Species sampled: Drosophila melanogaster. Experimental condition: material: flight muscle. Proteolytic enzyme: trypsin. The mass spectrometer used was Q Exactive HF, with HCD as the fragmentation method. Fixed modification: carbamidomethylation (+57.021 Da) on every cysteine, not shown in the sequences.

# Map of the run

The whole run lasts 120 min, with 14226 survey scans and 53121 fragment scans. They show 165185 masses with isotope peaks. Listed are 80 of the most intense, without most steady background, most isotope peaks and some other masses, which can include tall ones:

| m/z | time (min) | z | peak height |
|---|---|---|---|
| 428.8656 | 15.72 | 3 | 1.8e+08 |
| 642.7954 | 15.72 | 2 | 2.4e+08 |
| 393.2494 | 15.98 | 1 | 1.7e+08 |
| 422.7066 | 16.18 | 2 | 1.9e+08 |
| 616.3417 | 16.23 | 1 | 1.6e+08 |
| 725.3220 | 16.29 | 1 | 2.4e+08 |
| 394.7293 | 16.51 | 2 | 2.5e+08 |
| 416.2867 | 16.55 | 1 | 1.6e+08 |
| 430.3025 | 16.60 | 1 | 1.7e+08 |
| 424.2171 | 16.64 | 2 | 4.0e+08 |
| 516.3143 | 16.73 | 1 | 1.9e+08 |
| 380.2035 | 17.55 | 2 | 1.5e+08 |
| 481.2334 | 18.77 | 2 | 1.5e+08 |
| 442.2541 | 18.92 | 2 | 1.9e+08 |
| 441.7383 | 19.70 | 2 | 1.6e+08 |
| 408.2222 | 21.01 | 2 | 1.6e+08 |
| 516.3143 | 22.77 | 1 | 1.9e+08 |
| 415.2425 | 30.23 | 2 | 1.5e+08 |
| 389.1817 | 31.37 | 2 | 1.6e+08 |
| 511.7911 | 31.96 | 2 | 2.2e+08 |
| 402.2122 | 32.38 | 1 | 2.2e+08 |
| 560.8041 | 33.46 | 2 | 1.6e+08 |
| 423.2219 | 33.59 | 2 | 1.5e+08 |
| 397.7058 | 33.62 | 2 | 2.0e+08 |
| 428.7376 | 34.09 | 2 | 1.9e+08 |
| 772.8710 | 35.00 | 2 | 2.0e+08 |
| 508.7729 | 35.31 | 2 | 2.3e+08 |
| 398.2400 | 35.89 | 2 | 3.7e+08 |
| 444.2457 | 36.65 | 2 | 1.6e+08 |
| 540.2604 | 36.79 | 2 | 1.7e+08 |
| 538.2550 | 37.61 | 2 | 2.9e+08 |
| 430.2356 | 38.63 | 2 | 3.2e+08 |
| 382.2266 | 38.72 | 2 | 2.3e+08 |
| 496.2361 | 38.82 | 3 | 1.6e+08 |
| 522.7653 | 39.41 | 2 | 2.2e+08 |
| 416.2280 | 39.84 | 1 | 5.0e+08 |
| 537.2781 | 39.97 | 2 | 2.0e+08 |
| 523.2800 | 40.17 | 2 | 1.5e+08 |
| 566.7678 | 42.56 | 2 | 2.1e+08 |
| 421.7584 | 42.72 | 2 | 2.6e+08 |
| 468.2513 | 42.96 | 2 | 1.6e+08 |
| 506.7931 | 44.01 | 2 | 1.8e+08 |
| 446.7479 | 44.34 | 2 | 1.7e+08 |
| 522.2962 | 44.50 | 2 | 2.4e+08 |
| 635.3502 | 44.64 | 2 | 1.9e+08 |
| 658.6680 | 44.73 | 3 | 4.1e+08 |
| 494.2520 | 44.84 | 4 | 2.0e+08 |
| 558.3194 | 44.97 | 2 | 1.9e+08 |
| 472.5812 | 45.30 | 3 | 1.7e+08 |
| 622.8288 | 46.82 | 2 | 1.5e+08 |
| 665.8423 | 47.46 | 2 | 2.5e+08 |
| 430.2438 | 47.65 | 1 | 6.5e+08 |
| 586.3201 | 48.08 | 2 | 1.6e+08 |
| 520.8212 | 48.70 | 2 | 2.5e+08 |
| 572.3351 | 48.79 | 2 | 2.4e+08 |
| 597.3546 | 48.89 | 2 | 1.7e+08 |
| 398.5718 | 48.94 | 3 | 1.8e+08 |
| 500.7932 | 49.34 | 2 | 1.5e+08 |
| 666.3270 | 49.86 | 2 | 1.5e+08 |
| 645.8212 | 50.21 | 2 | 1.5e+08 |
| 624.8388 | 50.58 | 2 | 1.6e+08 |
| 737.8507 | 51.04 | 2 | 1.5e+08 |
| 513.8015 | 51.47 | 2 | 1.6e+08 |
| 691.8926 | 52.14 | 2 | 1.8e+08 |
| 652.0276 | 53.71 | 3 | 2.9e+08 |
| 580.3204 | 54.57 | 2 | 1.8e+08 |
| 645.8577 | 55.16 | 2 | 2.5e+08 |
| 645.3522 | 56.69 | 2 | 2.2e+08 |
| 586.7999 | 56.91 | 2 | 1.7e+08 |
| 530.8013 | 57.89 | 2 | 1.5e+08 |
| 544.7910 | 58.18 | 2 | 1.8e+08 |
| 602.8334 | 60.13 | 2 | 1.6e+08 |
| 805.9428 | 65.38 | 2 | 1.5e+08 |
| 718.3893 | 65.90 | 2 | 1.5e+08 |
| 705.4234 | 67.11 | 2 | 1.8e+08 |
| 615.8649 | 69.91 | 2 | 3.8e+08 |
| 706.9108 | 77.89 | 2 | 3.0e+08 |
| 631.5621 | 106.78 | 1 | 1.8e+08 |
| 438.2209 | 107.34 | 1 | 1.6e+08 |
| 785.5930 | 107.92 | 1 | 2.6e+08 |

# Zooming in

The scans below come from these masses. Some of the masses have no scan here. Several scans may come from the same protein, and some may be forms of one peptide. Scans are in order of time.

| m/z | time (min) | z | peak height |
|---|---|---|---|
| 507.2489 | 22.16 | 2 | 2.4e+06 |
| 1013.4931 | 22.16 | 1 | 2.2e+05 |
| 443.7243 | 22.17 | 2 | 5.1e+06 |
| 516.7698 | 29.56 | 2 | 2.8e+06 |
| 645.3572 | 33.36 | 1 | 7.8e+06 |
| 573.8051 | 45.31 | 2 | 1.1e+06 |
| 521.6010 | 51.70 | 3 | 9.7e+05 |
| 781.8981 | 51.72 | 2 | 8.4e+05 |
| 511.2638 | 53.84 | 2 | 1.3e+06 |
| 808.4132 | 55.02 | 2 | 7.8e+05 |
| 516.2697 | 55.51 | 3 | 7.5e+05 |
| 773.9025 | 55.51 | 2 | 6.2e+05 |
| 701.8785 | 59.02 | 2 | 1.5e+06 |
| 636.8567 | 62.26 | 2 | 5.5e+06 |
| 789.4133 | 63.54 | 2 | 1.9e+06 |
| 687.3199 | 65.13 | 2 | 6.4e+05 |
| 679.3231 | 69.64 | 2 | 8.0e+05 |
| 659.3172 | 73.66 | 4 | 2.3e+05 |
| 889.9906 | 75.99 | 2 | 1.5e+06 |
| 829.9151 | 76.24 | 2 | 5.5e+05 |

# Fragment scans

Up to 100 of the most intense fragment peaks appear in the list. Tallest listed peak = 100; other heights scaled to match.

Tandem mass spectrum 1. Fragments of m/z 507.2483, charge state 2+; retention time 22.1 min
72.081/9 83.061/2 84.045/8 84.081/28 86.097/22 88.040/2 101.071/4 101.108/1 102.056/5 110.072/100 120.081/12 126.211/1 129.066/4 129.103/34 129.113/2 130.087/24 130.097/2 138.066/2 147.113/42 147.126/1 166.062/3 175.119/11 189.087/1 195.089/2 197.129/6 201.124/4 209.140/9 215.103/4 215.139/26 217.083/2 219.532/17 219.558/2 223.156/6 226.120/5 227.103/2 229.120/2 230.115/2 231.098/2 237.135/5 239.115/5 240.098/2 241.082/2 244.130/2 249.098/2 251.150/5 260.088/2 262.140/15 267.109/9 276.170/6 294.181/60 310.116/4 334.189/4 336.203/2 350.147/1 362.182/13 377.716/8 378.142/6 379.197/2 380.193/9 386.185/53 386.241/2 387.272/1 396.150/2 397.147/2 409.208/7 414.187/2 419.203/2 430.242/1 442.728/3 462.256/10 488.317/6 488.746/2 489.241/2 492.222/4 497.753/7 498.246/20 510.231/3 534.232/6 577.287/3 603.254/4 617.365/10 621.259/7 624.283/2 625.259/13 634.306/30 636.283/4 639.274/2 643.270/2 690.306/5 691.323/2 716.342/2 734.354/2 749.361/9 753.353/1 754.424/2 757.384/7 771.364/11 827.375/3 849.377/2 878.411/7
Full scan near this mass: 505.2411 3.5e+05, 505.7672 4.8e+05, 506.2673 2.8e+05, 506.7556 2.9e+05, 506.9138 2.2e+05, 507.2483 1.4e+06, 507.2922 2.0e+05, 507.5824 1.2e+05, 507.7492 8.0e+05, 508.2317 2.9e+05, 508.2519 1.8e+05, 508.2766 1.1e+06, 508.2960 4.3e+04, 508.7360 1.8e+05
Top hit: EIHGDSLDK (0.99)
Source protein: Calcium load-activated calcium channel (anon-37B-2, Q9VJ11)
Fragment ions:
- imm(E-H2O), 84.045
- imm(K-NH3), 84.081
- imm(L/I), 86.097
- imm(D), 88.040
- imm(K), 101.108
- a1, 102.056
- imm(H), 110.072
- y1-H2O, 129.103
- y1-NH3, 130.087
- y1, 147.113
- int HG, 195.089
- int SL, 201.124
- a2, 215.139
- int IH-CO, 223.156
- int LD, 229.120
- y2-H2O, 244.130
- int IH, 251.150
- int GDS, 260.088
- y2, 262.140
- int HGD, 310.116
- b3-H2O, 362.182
- b3, 380.193
- y7²⁺, 386.185
- int HGDS, 397.147
- b4-H2O, 419.203
- y8²⁺, 442.728
- y4, 462.256
- parent-H2O²⁺, 498.246
- b5-H2O, 534.232
- y5, 577.287
- b6-H2O, 621.259
- y6, 634.306
- b6, 639.274
- b7-H2O, 734.354
- y7-H2O, 753.353
- y7, 771.364
- b8-H2O, 849.377

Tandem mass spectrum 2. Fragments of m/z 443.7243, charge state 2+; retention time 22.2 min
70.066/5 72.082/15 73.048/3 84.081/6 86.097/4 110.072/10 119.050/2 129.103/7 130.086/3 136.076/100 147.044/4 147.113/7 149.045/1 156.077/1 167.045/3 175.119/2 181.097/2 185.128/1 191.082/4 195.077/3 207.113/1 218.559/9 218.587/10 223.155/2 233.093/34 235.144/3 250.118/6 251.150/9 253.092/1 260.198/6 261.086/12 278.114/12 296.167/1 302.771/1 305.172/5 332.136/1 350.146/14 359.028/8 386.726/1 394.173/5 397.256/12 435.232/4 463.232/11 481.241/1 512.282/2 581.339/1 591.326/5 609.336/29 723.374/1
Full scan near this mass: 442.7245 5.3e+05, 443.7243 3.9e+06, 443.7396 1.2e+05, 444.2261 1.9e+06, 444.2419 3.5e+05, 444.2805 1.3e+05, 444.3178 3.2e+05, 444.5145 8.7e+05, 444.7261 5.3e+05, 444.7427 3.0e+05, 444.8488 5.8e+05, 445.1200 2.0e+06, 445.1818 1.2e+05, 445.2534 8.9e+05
Top hit: YNPDHLK (0.99)
Source protein: Eukaryotic translation initiation factor 3 subunit K (eIF3k, Q9W2D9)
Fragment ions:
- imm(P), 70.066
- imm(K-NH3), 84.081
- imm(L/I), 86.097
- imm(H), 110.072
- y1-H2O, 129.103
- y1-NH3, 130.086
- imm(Y), 136.076
- y1, 147.113
- int HL-CO, 223.155
- a2, 250.118
- int HL, 251.150
- int DH, 253.092
- y2, 260.198
- b2-NH3, 261.086
- b2, 278.114
- y5-H2O²⁺, 296.167
- y5²⁺, 305.172
- int PDH, 350.146
- y3, 397.256
- int PDHL, 463.232
- y4, 512.282
- y5-H2O, 591.326
- y5, 609.336
- y6, 723.374

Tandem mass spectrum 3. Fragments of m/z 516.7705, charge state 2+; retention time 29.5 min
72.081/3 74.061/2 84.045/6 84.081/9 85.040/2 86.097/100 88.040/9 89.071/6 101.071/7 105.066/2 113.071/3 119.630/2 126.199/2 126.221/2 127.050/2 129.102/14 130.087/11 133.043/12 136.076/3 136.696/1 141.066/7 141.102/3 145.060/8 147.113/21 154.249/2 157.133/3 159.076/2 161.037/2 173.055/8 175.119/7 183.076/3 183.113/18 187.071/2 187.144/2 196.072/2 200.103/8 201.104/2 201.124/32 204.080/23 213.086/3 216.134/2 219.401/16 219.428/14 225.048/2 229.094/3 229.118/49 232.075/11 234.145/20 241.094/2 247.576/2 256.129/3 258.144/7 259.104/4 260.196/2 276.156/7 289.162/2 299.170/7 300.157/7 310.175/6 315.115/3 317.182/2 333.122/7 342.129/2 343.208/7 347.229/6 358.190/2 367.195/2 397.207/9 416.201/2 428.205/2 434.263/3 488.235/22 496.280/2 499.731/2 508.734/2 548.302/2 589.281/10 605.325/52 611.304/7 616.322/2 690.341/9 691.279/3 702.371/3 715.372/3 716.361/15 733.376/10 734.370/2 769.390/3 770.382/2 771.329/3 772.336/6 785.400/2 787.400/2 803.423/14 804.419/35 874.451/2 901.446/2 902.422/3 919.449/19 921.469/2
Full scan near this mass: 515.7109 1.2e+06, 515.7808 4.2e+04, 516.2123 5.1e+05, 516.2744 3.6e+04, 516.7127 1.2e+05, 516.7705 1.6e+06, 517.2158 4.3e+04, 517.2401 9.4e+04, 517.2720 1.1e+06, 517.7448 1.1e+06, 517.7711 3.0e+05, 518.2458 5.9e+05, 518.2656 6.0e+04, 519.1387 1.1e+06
Top hit: LDAQGNSISK (0.99)
Source protein: Protein seele (sel, Q7JXF7)
Fragment ions:
- imm(Q-NH3), 84.045
- imm(K-NH3), 84.081
- imm(L/I), 86.097
- imm(D), 88.040
- imm(Q), 101.071
- y1-H2O, 129.102
- y1-NH3, 130.087
- y1, 147.113
- int DA-CO, 159.076
- int DA, 187.071
- int AQ, 200.103
- a2, 201.124
- y2-H2O, 216.134
- b2, 229.118
- y2, 234.145
- int GNS-H2O, 241.094
- int GNS, 259.104
- b3, 300.157
- y3, 347.229
- y7-H2O²⁺, 358.190
- y7²⁺, 367.195
- y4, 434.263
- y5, 548.302
- y6, 605.325
- y7-H2O, 715.372
- y7-NH3, 716.361
- y7, 733.376
- y8-NH3, 787.400
- y8, 804.419
- y9-H2O, 901.446
- y9-NH3, 902.422
- y9, 919.449
Likely co-fragmented peptide: CATITPDEK [z=2] - b2 232.075, y2 276.156, b3 333.122, y4 488.235, y5 589.281, y6 702.371, y8 874.451

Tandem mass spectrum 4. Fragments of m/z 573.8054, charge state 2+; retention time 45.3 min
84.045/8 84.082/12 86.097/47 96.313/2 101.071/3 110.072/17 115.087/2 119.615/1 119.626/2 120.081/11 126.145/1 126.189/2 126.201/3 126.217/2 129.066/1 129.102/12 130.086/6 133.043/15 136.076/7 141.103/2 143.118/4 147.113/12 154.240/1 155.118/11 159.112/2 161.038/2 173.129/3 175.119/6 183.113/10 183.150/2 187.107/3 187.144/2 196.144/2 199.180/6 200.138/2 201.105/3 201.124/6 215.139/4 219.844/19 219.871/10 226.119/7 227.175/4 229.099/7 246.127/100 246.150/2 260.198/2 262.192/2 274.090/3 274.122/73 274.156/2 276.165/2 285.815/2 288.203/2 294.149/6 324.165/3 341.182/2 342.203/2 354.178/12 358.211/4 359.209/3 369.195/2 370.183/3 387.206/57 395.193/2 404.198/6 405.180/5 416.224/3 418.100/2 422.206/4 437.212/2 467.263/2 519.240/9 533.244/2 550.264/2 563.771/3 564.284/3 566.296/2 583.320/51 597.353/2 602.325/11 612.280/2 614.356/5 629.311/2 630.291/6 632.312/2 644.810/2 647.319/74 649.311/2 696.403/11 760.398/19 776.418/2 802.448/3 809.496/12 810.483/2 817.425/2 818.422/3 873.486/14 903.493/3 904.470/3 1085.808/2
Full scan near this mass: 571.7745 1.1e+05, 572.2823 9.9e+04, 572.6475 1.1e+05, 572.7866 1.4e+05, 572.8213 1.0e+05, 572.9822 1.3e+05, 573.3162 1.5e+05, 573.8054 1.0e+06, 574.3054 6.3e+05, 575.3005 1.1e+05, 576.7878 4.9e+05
Top hit: CLLLPQQM[Oxidation]K (0.99)
Source protein: Eukaryotic translation initiation factor 3 subunit K (eIF3k, Q9W2D9)
Fragment ions:
- imm(Q-NH3), 84.045
- imm(K-NH3), 84.082
- imm(L/I), 86.097
- imm(Q), 101.071
- y1-H2O, 129.102
- y1-NH3, 130.086
- a1, 133.043
- y1, 147.113
- int LL-CO, 199.180
- int PQ, 226.119
- int LL, 227.175
- a2, 246.127
- b2, 274.122
- y2, 294.149
- y5²⁺, 324.165
- int PQQ, 354.178
- y3-CH4SO, 358.211
- a3, 359.209
- b3-H2O, 369.195
- b3, 387.206
- y3-H2O, 404.198
- y3-NH3, 405.180
- y3, 422.206
- int LPQQ, 467.263
- y4-NH3, 533.244
- y4, 550.264
- y5-CH4SO, 583.320
- y5-NH3, 630.291
- y5, 647.319
- y6-CH4SO, 696.403
- y6, 760.398
- y7, 873.486

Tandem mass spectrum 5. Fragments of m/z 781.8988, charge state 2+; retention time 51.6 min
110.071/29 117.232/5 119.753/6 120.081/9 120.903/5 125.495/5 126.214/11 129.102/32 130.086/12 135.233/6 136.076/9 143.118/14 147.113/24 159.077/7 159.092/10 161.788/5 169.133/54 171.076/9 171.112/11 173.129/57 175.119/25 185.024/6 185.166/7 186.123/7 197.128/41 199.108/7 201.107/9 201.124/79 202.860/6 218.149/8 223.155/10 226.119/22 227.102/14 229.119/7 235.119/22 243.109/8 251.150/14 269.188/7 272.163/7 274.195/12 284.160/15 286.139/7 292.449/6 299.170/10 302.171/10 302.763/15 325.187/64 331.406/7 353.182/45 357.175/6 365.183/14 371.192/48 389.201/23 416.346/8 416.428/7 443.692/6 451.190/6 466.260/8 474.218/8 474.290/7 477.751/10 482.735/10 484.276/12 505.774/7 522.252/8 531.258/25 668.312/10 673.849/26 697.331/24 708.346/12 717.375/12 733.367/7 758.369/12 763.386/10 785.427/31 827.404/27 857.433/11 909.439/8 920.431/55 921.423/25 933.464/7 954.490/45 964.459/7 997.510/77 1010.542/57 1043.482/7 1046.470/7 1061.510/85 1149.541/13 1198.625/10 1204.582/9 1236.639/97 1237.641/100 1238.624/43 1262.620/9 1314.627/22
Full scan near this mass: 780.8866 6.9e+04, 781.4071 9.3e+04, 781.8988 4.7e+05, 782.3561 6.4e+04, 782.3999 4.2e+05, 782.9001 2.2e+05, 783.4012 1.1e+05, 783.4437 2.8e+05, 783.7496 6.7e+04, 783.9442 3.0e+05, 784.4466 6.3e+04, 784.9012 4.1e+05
Top hit: SLTSLPHTDFVM[Oxidation]AK (0.99)
Source protein: Eukaryotic translation initiation factor 3 subunit K (eIF3k, Q9W2D9)
Fragment ions:
- imm(H), 110.071
- imm(F), 120.081
- y1-H2O, 129.102
- y1-NH3, 130.086
- y1, 147.113
- a2, 173.129
- b2, 201.124
- y2, 218.149
- b3-H2O, 284.160
- b3, 302.171
- y3, 365.183
- b4-H2O, 371.192
- b4, 389.201
- y8-NH3²⁺, 474.218
- y8²⁺, 482.735
- b5-H2O, 484.276
- y9-H2O²⁺, 522.252
- y9²⁺, 531.258
- int PHTDFV, 697.331
- y6-H2O, 708.346
- y7, 827.404
- y8, 964.459
- y9-CH4SO, 997.510
- y9-H2O, 1043.482
- y9, 1061.510
- b11, 1198.625

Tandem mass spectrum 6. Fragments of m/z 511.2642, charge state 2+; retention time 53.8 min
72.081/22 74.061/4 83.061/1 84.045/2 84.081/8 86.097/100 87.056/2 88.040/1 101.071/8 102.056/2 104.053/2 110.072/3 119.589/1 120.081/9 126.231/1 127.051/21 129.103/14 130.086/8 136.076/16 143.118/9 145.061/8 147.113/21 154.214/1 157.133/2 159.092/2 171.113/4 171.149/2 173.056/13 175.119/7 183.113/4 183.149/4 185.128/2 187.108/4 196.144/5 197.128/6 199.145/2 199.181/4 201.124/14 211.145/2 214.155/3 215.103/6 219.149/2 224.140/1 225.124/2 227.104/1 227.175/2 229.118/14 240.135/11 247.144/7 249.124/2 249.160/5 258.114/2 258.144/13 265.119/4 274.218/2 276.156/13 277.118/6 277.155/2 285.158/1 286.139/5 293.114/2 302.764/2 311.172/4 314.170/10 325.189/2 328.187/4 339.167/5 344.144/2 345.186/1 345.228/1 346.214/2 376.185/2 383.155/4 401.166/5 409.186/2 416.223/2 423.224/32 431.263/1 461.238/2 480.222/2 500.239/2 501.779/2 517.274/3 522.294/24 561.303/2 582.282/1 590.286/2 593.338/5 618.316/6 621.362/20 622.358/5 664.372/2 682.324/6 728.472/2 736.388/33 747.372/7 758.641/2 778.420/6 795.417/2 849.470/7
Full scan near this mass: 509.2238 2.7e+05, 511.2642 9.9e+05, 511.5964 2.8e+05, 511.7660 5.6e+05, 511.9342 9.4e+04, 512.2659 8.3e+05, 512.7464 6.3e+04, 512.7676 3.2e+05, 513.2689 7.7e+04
Top hit: GDLDVVFEK (0.99)
Source protein: EG:103E12.2 protein (EG:103E12.2, Q9NF33)
Fragment ions:
- imm(V), 72.081
- imm(E-H2O), 84.045
- imm(K-NH3), 84.081
- imm(L/I), 86.097
- imm(D), 88.040
- imm(E), 102.056
- imm(F), 120.081
- y1-H2O, 129.103
- y1-NH3, 130.086
- a2, 145.061
- y1, 147.113
- int VV-CO, 171.149
- b2, 173.056
- int DV-CO, 187.108
- int VV, 199.145
- int DL-CO, 201.124
- int DV, 215.103
- int VF-CO, 219.149
- int DL, 229.118
- int VF, 247.144
- int FE-CO, 249.124
- a3, 258.144
- y2, 276.156
- int FE, 277.118
- b3, 286.139
- int DVV, 314.170
- int LDV, 328.187
- int DLD, 344.144
- int VVF, 346.214
- int VFE, 376.185
- b4-H2O, 383.155
- b4, 401.166
- y3, 423.224
- int DVVF, 461.238
- b5, 500.239
- y4, 522.294
- y5, 621.362
- y6, 736.388
- y7, 849.470

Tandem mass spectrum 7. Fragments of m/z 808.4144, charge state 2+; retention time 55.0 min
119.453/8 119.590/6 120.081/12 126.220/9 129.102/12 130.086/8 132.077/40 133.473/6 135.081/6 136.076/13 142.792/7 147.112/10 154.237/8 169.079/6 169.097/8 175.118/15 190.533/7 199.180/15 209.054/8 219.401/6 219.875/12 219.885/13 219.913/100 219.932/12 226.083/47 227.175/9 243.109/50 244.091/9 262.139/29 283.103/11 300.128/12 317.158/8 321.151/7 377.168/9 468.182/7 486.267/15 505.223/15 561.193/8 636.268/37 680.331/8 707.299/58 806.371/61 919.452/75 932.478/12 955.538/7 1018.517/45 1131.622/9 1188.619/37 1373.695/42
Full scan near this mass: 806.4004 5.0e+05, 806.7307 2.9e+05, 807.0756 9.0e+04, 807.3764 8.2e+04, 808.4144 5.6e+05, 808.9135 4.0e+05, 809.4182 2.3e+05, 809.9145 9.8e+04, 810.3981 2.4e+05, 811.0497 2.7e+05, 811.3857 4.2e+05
Top hit: NQGQGLVIVAMQDDK (0.90)
Source protein: Eukaryotic translation initiation factor 3 subunit K (eIF3k, Q9W2D9)
Fragment ions:
- y1-H2O, 129.102
- y1-NH3, 130.086
- y1, 147.112
- b2-NH3, 226.083
- b2, 243.109
- int QD, 244.091
- y2, 262.139
- b3-NH3, 283.103
- b3, 300.128
- y3, 377.168
- b5-NH3, 468.182
- y4, 505.223
- y5, 636.268
- b7-NH3, 680.331
- y6, 707.299
- y7, 806.371
- y8, 919.452
- y9, 1018.517
- y10, 1131.622
- y11, 1188.619
- y13, 1373.695

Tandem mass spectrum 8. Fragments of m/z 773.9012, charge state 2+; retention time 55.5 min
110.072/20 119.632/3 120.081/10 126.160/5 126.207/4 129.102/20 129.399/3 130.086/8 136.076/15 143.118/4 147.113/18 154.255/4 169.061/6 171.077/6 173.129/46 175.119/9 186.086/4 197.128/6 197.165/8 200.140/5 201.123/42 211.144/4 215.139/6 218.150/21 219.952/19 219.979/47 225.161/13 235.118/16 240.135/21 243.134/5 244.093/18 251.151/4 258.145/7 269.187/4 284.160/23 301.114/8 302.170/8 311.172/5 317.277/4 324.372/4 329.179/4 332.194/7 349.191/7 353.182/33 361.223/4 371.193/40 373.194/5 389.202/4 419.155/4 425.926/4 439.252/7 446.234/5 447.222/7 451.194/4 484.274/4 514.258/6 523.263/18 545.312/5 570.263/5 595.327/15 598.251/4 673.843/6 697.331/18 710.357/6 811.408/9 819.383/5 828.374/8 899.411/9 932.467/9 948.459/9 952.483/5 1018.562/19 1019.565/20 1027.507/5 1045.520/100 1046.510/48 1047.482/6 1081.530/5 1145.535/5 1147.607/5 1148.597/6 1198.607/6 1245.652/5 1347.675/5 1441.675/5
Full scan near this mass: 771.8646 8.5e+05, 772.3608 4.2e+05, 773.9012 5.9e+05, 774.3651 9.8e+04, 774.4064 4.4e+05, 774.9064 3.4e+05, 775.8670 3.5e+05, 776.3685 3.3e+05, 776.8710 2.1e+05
Against scan 5, the neutral mass is about 16.00 Da lighter. The peaks in common include scan 5's b2, b3, b4, b11, y1 and y2. Shifted by that mass, divided by the ion's charge: scan 5's y3 to 349.191, y7 to 811.408, y8 to 948.459, y9 to 1045.520, y9²⁺ to 523.263.
Top hit: SLTSLPHTDFVMAK (0.99)
Source protein: Eukaryotic translation initiation factor 3 subunit K (eIF3k, Q9W2D9)
Fragment ions:
- imm(H), 110.072
- imm(F), 120.081
- y1-H2O, 129.102
- y1-NH3, 130.086
- y1, 147.113
- a2, 173.129
- int LT-H2O, 197.128
- y2-H2O, 200.140
- b2, 201.123
- int LP, 211.144
- int LT, 215.139
- y2, 218.150
- int PH, 235.118
- b3-H2O, 284.160
- b3, 302.170
- y3, 349.191
- b4-H2O, 371.193
- b4, 389.202
- int PHTD, 451.194
- b5-H2O, 484.274
- y9-H2O²⁺, 514.258
- y9²⁺, 523.263
- y5, 595.327
- y12²⁺, 673.843
- int PHTDFV, 697.331
- y6, 710.357
- y7, 811.408
- y8, 948.459
- b9, 952.483
- y9-H2O, 1027.507
- y9, 1045.520
- b10-H2O, 1081.530
- b11, 1198.607
- y11, 1245.652

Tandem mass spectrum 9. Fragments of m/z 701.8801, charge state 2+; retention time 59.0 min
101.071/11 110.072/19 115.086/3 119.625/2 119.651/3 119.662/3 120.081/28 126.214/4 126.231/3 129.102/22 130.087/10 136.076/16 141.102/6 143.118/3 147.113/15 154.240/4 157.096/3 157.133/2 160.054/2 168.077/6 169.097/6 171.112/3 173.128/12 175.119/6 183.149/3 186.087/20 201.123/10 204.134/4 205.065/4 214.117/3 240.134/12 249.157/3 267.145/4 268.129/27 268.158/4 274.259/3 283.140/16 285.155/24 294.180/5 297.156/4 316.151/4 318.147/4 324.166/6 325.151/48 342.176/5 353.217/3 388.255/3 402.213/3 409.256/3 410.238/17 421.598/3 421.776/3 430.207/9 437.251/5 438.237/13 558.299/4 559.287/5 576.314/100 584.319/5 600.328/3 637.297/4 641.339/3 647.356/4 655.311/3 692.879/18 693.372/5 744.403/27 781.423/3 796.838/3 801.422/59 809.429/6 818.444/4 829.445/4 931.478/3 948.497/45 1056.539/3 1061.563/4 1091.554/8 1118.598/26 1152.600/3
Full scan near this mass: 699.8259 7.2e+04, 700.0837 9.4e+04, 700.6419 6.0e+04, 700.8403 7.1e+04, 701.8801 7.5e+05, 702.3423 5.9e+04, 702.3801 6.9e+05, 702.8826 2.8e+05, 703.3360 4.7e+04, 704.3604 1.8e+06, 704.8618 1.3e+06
Top hit: QGVGLFGPAPGQFK (0.99)
Source protein: Calcium load-activated calcium channel (anon-37B-2, Q9VJ11)
Fragment ions:
- a1, 101.071
- imm(F), 120.081
- y1-H2O, 129.102
- y1-NH3, 130.087
- int PA-CO, 141.102
- int GL-CO, 143.118
- y1, 147.113
- int GV, 157.096
- b2-H2O, 168.077
- int PA, 169.097
- int GL, 171.112
- b2, 186.087
- int GVG, 214.117
- b3-H2O, 267.145
- b3-NH3, 268.129
- int PGQ, 283.140
- b3, 285.155
- y2, 294.180
- b4-H2O, 324.166
- b4-NH3, 325.151
- b4, 342.176
- int PGQF, 430.207
- b5-H2O, 437.251
- b5-NH3, 438.237
- y5-NH3, 559.287
- y5, 576.314
- b6-H2O, 584.319
- b7-H2O, 641.339
- y6, 647.356
- parent-H2O²⁺, 692.879
- parent-NH3²⁺, 693.372
- y7, 744.403
- y8, 801.422
- b9-H2O, 809.429
- y9-NH3, 931.478
- y9, 948.497
- b12-H2O, 1091.554
- y11, 1118.598

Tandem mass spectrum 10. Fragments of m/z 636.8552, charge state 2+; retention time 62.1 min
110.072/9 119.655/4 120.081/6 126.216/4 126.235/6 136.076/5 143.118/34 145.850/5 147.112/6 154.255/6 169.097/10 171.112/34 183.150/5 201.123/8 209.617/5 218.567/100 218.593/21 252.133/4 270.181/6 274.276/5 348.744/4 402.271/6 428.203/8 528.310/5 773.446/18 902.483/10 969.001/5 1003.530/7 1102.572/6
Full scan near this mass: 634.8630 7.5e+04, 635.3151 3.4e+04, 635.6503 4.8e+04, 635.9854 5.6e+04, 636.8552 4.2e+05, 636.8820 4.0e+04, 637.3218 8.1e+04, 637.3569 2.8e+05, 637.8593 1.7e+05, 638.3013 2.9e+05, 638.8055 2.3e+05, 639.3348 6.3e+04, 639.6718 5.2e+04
Top hit: AVVTELEEAIAK (0.99)
Source protein: Protein seele (sel, Q7JXF7)
Fragment ions:
- a2, 143.118
- y1, 147.112
- b2, 171.112
- y2-NH3, 201.123
- b3, 270.181
- y4, 402.271
- y7, 773.446
- y8, 902.483
- y9, 1003.530

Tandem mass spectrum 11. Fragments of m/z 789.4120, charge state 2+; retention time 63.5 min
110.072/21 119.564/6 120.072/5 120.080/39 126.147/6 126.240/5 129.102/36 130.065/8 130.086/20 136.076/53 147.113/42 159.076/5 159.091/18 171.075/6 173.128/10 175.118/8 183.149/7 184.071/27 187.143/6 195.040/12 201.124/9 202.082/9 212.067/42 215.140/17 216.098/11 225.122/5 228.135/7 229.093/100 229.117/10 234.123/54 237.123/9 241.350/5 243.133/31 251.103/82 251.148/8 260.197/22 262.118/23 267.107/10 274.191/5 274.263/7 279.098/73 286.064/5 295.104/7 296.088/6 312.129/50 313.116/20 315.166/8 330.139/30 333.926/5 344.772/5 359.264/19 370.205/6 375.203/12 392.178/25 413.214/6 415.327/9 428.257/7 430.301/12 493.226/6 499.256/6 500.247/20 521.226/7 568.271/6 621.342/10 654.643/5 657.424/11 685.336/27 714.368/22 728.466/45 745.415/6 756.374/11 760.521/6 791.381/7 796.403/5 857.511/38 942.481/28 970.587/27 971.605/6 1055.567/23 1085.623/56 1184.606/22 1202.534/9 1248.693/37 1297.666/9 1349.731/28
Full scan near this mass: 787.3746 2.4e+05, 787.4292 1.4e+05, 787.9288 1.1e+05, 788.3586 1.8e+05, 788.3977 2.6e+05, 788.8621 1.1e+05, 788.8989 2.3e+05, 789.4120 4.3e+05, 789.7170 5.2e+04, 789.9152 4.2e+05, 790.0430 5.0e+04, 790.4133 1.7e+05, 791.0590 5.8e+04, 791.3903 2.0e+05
Top hit: NNTYDLEANLAVLK (0.99)
Source protein: Eukaryotic translation initiation factor 3 subunit K (eIF3k, Q9W2D9)
Fragment ions:
- y1-H2O, 129.102
- y1-NH3, 130.086
- imm(Y), 136.076
- y1, 147.113
- int DL-CO, 201.124
- b2-NH3, 212.067
- int LE-CO, 215.140
- int NT, 216.098
- int LE-H2O, 225.122
- int NL, 228.135
- b2, 229.093
- int DL, 229.117
- int LE, 243.133
- y2, 260.197
- b3-H2O, 312.129
- b3-NH3, 313.116
- b3, 330.139
- y3, 359.264
- y4, 430.301
- int TYDL, 493.226
- y6, 657.424
- y7, 728.466
- y8, 857.511
- y9, 970.587
- y10, 1085.623
- b11-NH3, 1202.534
- y11, 1248.693
- y12, 1349.731
Likely co-fragmented peptide: DYLELDLTLSHEK [z=2] - b2 279.098, b3 392.178, y3 413.214, y4 500.247, b4 521.226, y9 1055.567

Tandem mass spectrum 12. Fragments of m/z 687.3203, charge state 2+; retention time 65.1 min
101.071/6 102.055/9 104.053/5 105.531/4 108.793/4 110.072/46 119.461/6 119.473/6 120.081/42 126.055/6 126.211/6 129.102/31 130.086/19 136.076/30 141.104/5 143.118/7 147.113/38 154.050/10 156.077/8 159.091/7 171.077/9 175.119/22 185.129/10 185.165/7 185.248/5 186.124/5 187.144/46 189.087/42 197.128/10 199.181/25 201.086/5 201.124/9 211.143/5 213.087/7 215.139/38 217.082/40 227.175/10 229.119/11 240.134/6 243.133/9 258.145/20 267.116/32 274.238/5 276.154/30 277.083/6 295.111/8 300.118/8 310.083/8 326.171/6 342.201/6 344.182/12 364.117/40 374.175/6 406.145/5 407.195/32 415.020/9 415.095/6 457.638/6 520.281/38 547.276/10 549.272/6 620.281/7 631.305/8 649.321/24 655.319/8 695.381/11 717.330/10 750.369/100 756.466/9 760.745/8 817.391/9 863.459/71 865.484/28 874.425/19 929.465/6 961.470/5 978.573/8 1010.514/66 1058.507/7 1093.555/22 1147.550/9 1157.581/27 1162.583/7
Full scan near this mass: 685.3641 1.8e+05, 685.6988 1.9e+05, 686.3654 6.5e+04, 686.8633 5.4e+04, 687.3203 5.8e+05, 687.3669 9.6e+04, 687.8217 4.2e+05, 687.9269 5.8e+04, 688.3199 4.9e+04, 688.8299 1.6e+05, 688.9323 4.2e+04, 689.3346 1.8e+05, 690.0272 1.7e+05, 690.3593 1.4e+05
Top hit: SEM[Oxidation]FLTELMEK (0.99)
Source protein: Protein seele (sel, Q7JXF7)
Fragment ions:
- imm(E), 102.055
- imm(M), 104.053
- imm(F), 120.081
- y1-H2O, 129.102
- y1-NH3, 130.086
- y1, 147.113
- int LT-CO, 187.144
- a2, 189.087
- int LT-H2O, 197.128
- int LT, 215.139
- b2, 217.082
- int EL, 243.133
- y2-H2O, 258.145
- int M[Oxidation]F-CO, 267.116
- y2, 276.154
- int EM[Oxidation], 277.083
- int M[Oxidation]F, 295.111
- b3-CH4SO, 300.118
- int LTE-H2O, 326.171
- int LTE, 344.182
- b3, 364.117
- int ELM, 374.175
- y3, 407.195
- y4, 520.281
- y5-H2O, 631.305
- y5, 649.321
- parent-CH4SO²⁺, 655.319
- y6, 750.369
- y7, 863.459
- y8, 1010.514
- y9-CH4SO, 1093.555

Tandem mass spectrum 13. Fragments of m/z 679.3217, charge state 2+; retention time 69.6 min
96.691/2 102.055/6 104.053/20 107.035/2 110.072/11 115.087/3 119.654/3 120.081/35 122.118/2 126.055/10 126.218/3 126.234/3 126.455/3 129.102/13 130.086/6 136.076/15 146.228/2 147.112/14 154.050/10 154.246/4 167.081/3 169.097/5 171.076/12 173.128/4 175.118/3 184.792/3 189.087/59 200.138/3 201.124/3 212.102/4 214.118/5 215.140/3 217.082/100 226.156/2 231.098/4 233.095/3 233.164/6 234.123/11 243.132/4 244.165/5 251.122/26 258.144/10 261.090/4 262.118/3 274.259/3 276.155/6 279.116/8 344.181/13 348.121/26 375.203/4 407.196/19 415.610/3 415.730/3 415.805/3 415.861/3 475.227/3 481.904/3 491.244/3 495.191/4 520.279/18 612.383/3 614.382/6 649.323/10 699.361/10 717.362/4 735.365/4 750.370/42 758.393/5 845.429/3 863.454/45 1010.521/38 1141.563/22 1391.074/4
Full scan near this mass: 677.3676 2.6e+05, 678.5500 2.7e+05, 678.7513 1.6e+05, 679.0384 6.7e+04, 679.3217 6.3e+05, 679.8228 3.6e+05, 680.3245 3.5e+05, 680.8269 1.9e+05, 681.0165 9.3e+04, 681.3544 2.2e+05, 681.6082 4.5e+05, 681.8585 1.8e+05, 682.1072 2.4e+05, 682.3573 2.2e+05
Relative to scan 12, the neutral mass is about 16.00 Da lighter. The peaks in common include scan 12's y1, y2, y3, y4, y5, y6, y7 and y8. Moved by the same mass: that scan's b3 to 348.121.
Top hit: SEMFLTELMEK (0.99)
Source protein: Protein seele (sel, Q7JXF7)
Fragment ions:
- imm(E), 102.055
- imm(M), 104.053
- imm(F), 120.081
- y1-H2O, 129.102
- y1-NH3, 130.086
- y1, 147.112
- a2, 189.087
- int LT, 215.140
- b2, 217.082
- int TE, 231.098
- int EM-CO, 233.095
- int EL, 243.132
- int MF-CO, 251.122
- y2-H2O, 258.144
- int EM, 261.090
- y2, 276.155
- int MF, 279.116
- int LTE, 344.181
- b3, 348.121
- y3, 407.196
- b4, 495.191
- y4, 520.279
- y5, 649.323
- y6, 750.370
- y7, 863.454
- y8, 1010.521
- y9, 1141.563

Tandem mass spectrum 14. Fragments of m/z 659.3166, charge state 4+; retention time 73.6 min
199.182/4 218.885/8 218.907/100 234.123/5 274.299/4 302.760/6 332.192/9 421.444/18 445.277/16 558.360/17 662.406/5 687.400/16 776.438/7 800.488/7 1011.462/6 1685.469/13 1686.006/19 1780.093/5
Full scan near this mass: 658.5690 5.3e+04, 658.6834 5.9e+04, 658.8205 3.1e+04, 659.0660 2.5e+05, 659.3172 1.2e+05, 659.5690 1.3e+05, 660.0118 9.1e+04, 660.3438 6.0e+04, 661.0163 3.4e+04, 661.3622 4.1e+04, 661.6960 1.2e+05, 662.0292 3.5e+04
Top hit: unassigned

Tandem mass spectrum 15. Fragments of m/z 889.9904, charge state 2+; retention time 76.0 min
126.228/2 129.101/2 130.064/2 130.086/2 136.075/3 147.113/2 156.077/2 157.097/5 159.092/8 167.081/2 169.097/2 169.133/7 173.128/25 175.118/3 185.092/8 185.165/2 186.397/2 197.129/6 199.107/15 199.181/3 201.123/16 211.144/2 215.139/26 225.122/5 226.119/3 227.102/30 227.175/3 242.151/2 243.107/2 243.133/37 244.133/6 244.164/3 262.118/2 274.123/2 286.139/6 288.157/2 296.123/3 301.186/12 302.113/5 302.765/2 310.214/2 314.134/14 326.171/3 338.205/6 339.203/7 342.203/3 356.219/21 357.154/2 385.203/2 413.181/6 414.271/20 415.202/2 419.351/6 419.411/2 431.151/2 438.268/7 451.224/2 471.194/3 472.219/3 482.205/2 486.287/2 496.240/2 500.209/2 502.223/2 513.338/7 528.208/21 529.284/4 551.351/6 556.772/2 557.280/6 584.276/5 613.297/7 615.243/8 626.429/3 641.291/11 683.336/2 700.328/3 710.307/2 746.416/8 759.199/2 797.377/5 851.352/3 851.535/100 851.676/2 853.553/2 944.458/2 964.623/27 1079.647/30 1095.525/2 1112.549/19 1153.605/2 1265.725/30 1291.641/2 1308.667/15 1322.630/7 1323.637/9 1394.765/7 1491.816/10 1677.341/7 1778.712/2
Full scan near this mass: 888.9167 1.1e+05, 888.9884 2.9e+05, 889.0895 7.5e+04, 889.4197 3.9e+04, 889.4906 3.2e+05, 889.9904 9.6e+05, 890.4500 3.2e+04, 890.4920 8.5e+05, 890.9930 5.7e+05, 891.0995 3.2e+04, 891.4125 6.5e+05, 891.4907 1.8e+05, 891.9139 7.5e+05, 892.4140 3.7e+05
Top hit: SISPEWDLPQLVLGPK (0.99)
Source protein: EG:103E12.2 protein (EG:103E12.2, Q9NF33)
Fragment ions:
- y1-H2O, 129.101
- y1-NH3, 130.086
- y1, 147.113
- int SP-CO, 157.097
- imm(W), 159.092
- int SP-H2O, 167.081
- a2, 173.128
- int SP, 185.092
- int PE-CO, 199.107
- b2, 201.123
- int LP, 211.144
- int PQ, 226.119
- int PE, 227.102
- int QL, 242.151
- y2, 244.164
- b3, 288.157
- int SPE-H2O, 296.123
- y3, 301.186
- int WD, 302.113
- int SPE, 314.134
- int DLP, 326.171
- int LPQ, 339.203
- b4, 385.203
- int PEW, 413.181
- y4, 414.271
- int PQLV, 438.268
- b5-H2O, 496.240
- int SPEW, 500.209
- y5, 513.338
- int PEWD, 528.208
- int PQLVL, 551.351
- y6, 626.429
- int PEWDL, 641.291
- b6, 700.328
- y13²⁺, 746.416
- y8, 851.535
- y9, 964.623
- y10, 1079.647
- y11, 1265.725
- y12, 1394.765
- y13, 1491.816

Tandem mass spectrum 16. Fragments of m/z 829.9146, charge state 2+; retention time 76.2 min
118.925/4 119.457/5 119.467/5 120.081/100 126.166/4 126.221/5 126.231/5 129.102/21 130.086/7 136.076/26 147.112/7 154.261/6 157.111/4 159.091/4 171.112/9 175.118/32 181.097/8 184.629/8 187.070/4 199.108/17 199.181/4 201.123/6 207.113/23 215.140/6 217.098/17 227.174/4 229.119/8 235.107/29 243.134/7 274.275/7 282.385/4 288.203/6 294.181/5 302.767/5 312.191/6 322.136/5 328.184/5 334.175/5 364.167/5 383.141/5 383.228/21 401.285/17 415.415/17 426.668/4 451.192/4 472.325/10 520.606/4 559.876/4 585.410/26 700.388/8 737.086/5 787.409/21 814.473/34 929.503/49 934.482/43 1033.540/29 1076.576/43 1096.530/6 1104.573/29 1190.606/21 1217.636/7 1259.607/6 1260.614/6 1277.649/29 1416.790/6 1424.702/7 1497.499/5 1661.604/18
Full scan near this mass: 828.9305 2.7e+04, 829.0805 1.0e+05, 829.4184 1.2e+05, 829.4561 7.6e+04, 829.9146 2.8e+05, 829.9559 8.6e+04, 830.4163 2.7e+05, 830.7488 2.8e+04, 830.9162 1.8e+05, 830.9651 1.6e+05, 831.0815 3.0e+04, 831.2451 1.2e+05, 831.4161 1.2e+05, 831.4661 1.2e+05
Top hit: FSFSNFDNDIALLR (0.99)
Source protein: LP11612p (Dmel\CG4914, Q9VUG2)
Fragment ions:
- imm(F), 120.081
- y1, 175.118
- int LL-CO, 199.181
- int DI-CO, 201.123
- a2, 207.113
- b2-H2O, 217.098
- int LL, 227.174
- int DI, 229.119
- b2, 235.107
- y2, 288.203
- b3-H2O, 364.167
- y3, 401.285
- b4-H2O, 451.192
- y4, 472.325
- y5, 585.410
- y7, 814.473
- y8, 929.503
- y9, 1076.576
- y10, 1190.606
- y11-NH3, 1260.614
- y11, 1277.649
- y12, 1424.702

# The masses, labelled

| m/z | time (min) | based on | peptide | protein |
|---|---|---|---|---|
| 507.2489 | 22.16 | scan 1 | EIHGDSLDK | anon-37B-2 |
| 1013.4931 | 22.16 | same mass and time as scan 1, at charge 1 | EIHGDSLDK | anon-37B-2 |
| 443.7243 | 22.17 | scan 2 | YNPDHLK | eIF3k |
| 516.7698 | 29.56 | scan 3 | LDAQGNSISK | sel |
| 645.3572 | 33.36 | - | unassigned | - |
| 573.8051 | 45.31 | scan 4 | CLLLPQQM[Oxidation]K | eIF3k |
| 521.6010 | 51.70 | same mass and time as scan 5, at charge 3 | SLTSLPHTDFVM[Oxidation]AK | eIF3k |
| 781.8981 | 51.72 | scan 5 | SLTSLPHTDFVM[Oxidation]AK | eIF3k |
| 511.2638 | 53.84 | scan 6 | GDLDVVFEK | EG:103E12.2 |
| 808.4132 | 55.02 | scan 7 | NQGQGLVIVAMQDDK | eIF3k |
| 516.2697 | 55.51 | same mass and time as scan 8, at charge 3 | SLTSLPHTDFVMAK | eIF3k |
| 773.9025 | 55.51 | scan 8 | SLTSLPHTDFVMAK | eIF3k |
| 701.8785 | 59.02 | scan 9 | QGVGLFGPAPGQFK | anon-37B-2 |
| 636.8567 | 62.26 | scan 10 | AVVTELEEAIAK | sel |
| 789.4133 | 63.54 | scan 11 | NNTYDLEANLAVLK | eIF3k |
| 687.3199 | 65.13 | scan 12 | SEM[Oxidation]FLTELMEK | sel |
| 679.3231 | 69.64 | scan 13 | SEMFLTELMEK | sel |
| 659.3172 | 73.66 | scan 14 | unassigned | - |
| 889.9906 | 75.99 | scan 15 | SISPEWDLPQLVLGPK | EG:103E12.2 |
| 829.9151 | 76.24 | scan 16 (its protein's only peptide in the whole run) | FSFSNFDNDIALLR | LP11612p (Q9VUG2) (rests on one peptide) |

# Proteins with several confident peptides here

- Scans 1 and 9: 2 peptides of Calcium load-activated calcium channel (anon-37B-2, Q9VJ11). These scans cover residues 52-60 and 170-183 of its 183 residues.
- Scans 2, 4, 5, 7, 8 and 11: 5 peptides of Eukaryotic translation initiation factor 3 subunit K (eIF3k, Q9W2D9). These scans cover residues 25-31, 43-56, 77-99 and 185-199 of its 222 residues.
- Scans 3, 10, 12 and 13: 3 peptides of Protein seele (sel, Q7JXF7). These scans cover residues 32-43, 57-66 and 73-83 of its 189 residues.
- Scans 6 and 15: 2 peptides of EG:103E12.2 protein (EG:103E12.2, Q9NF33). These scans cover residues 120-128 and 215-230 of its 319 residues.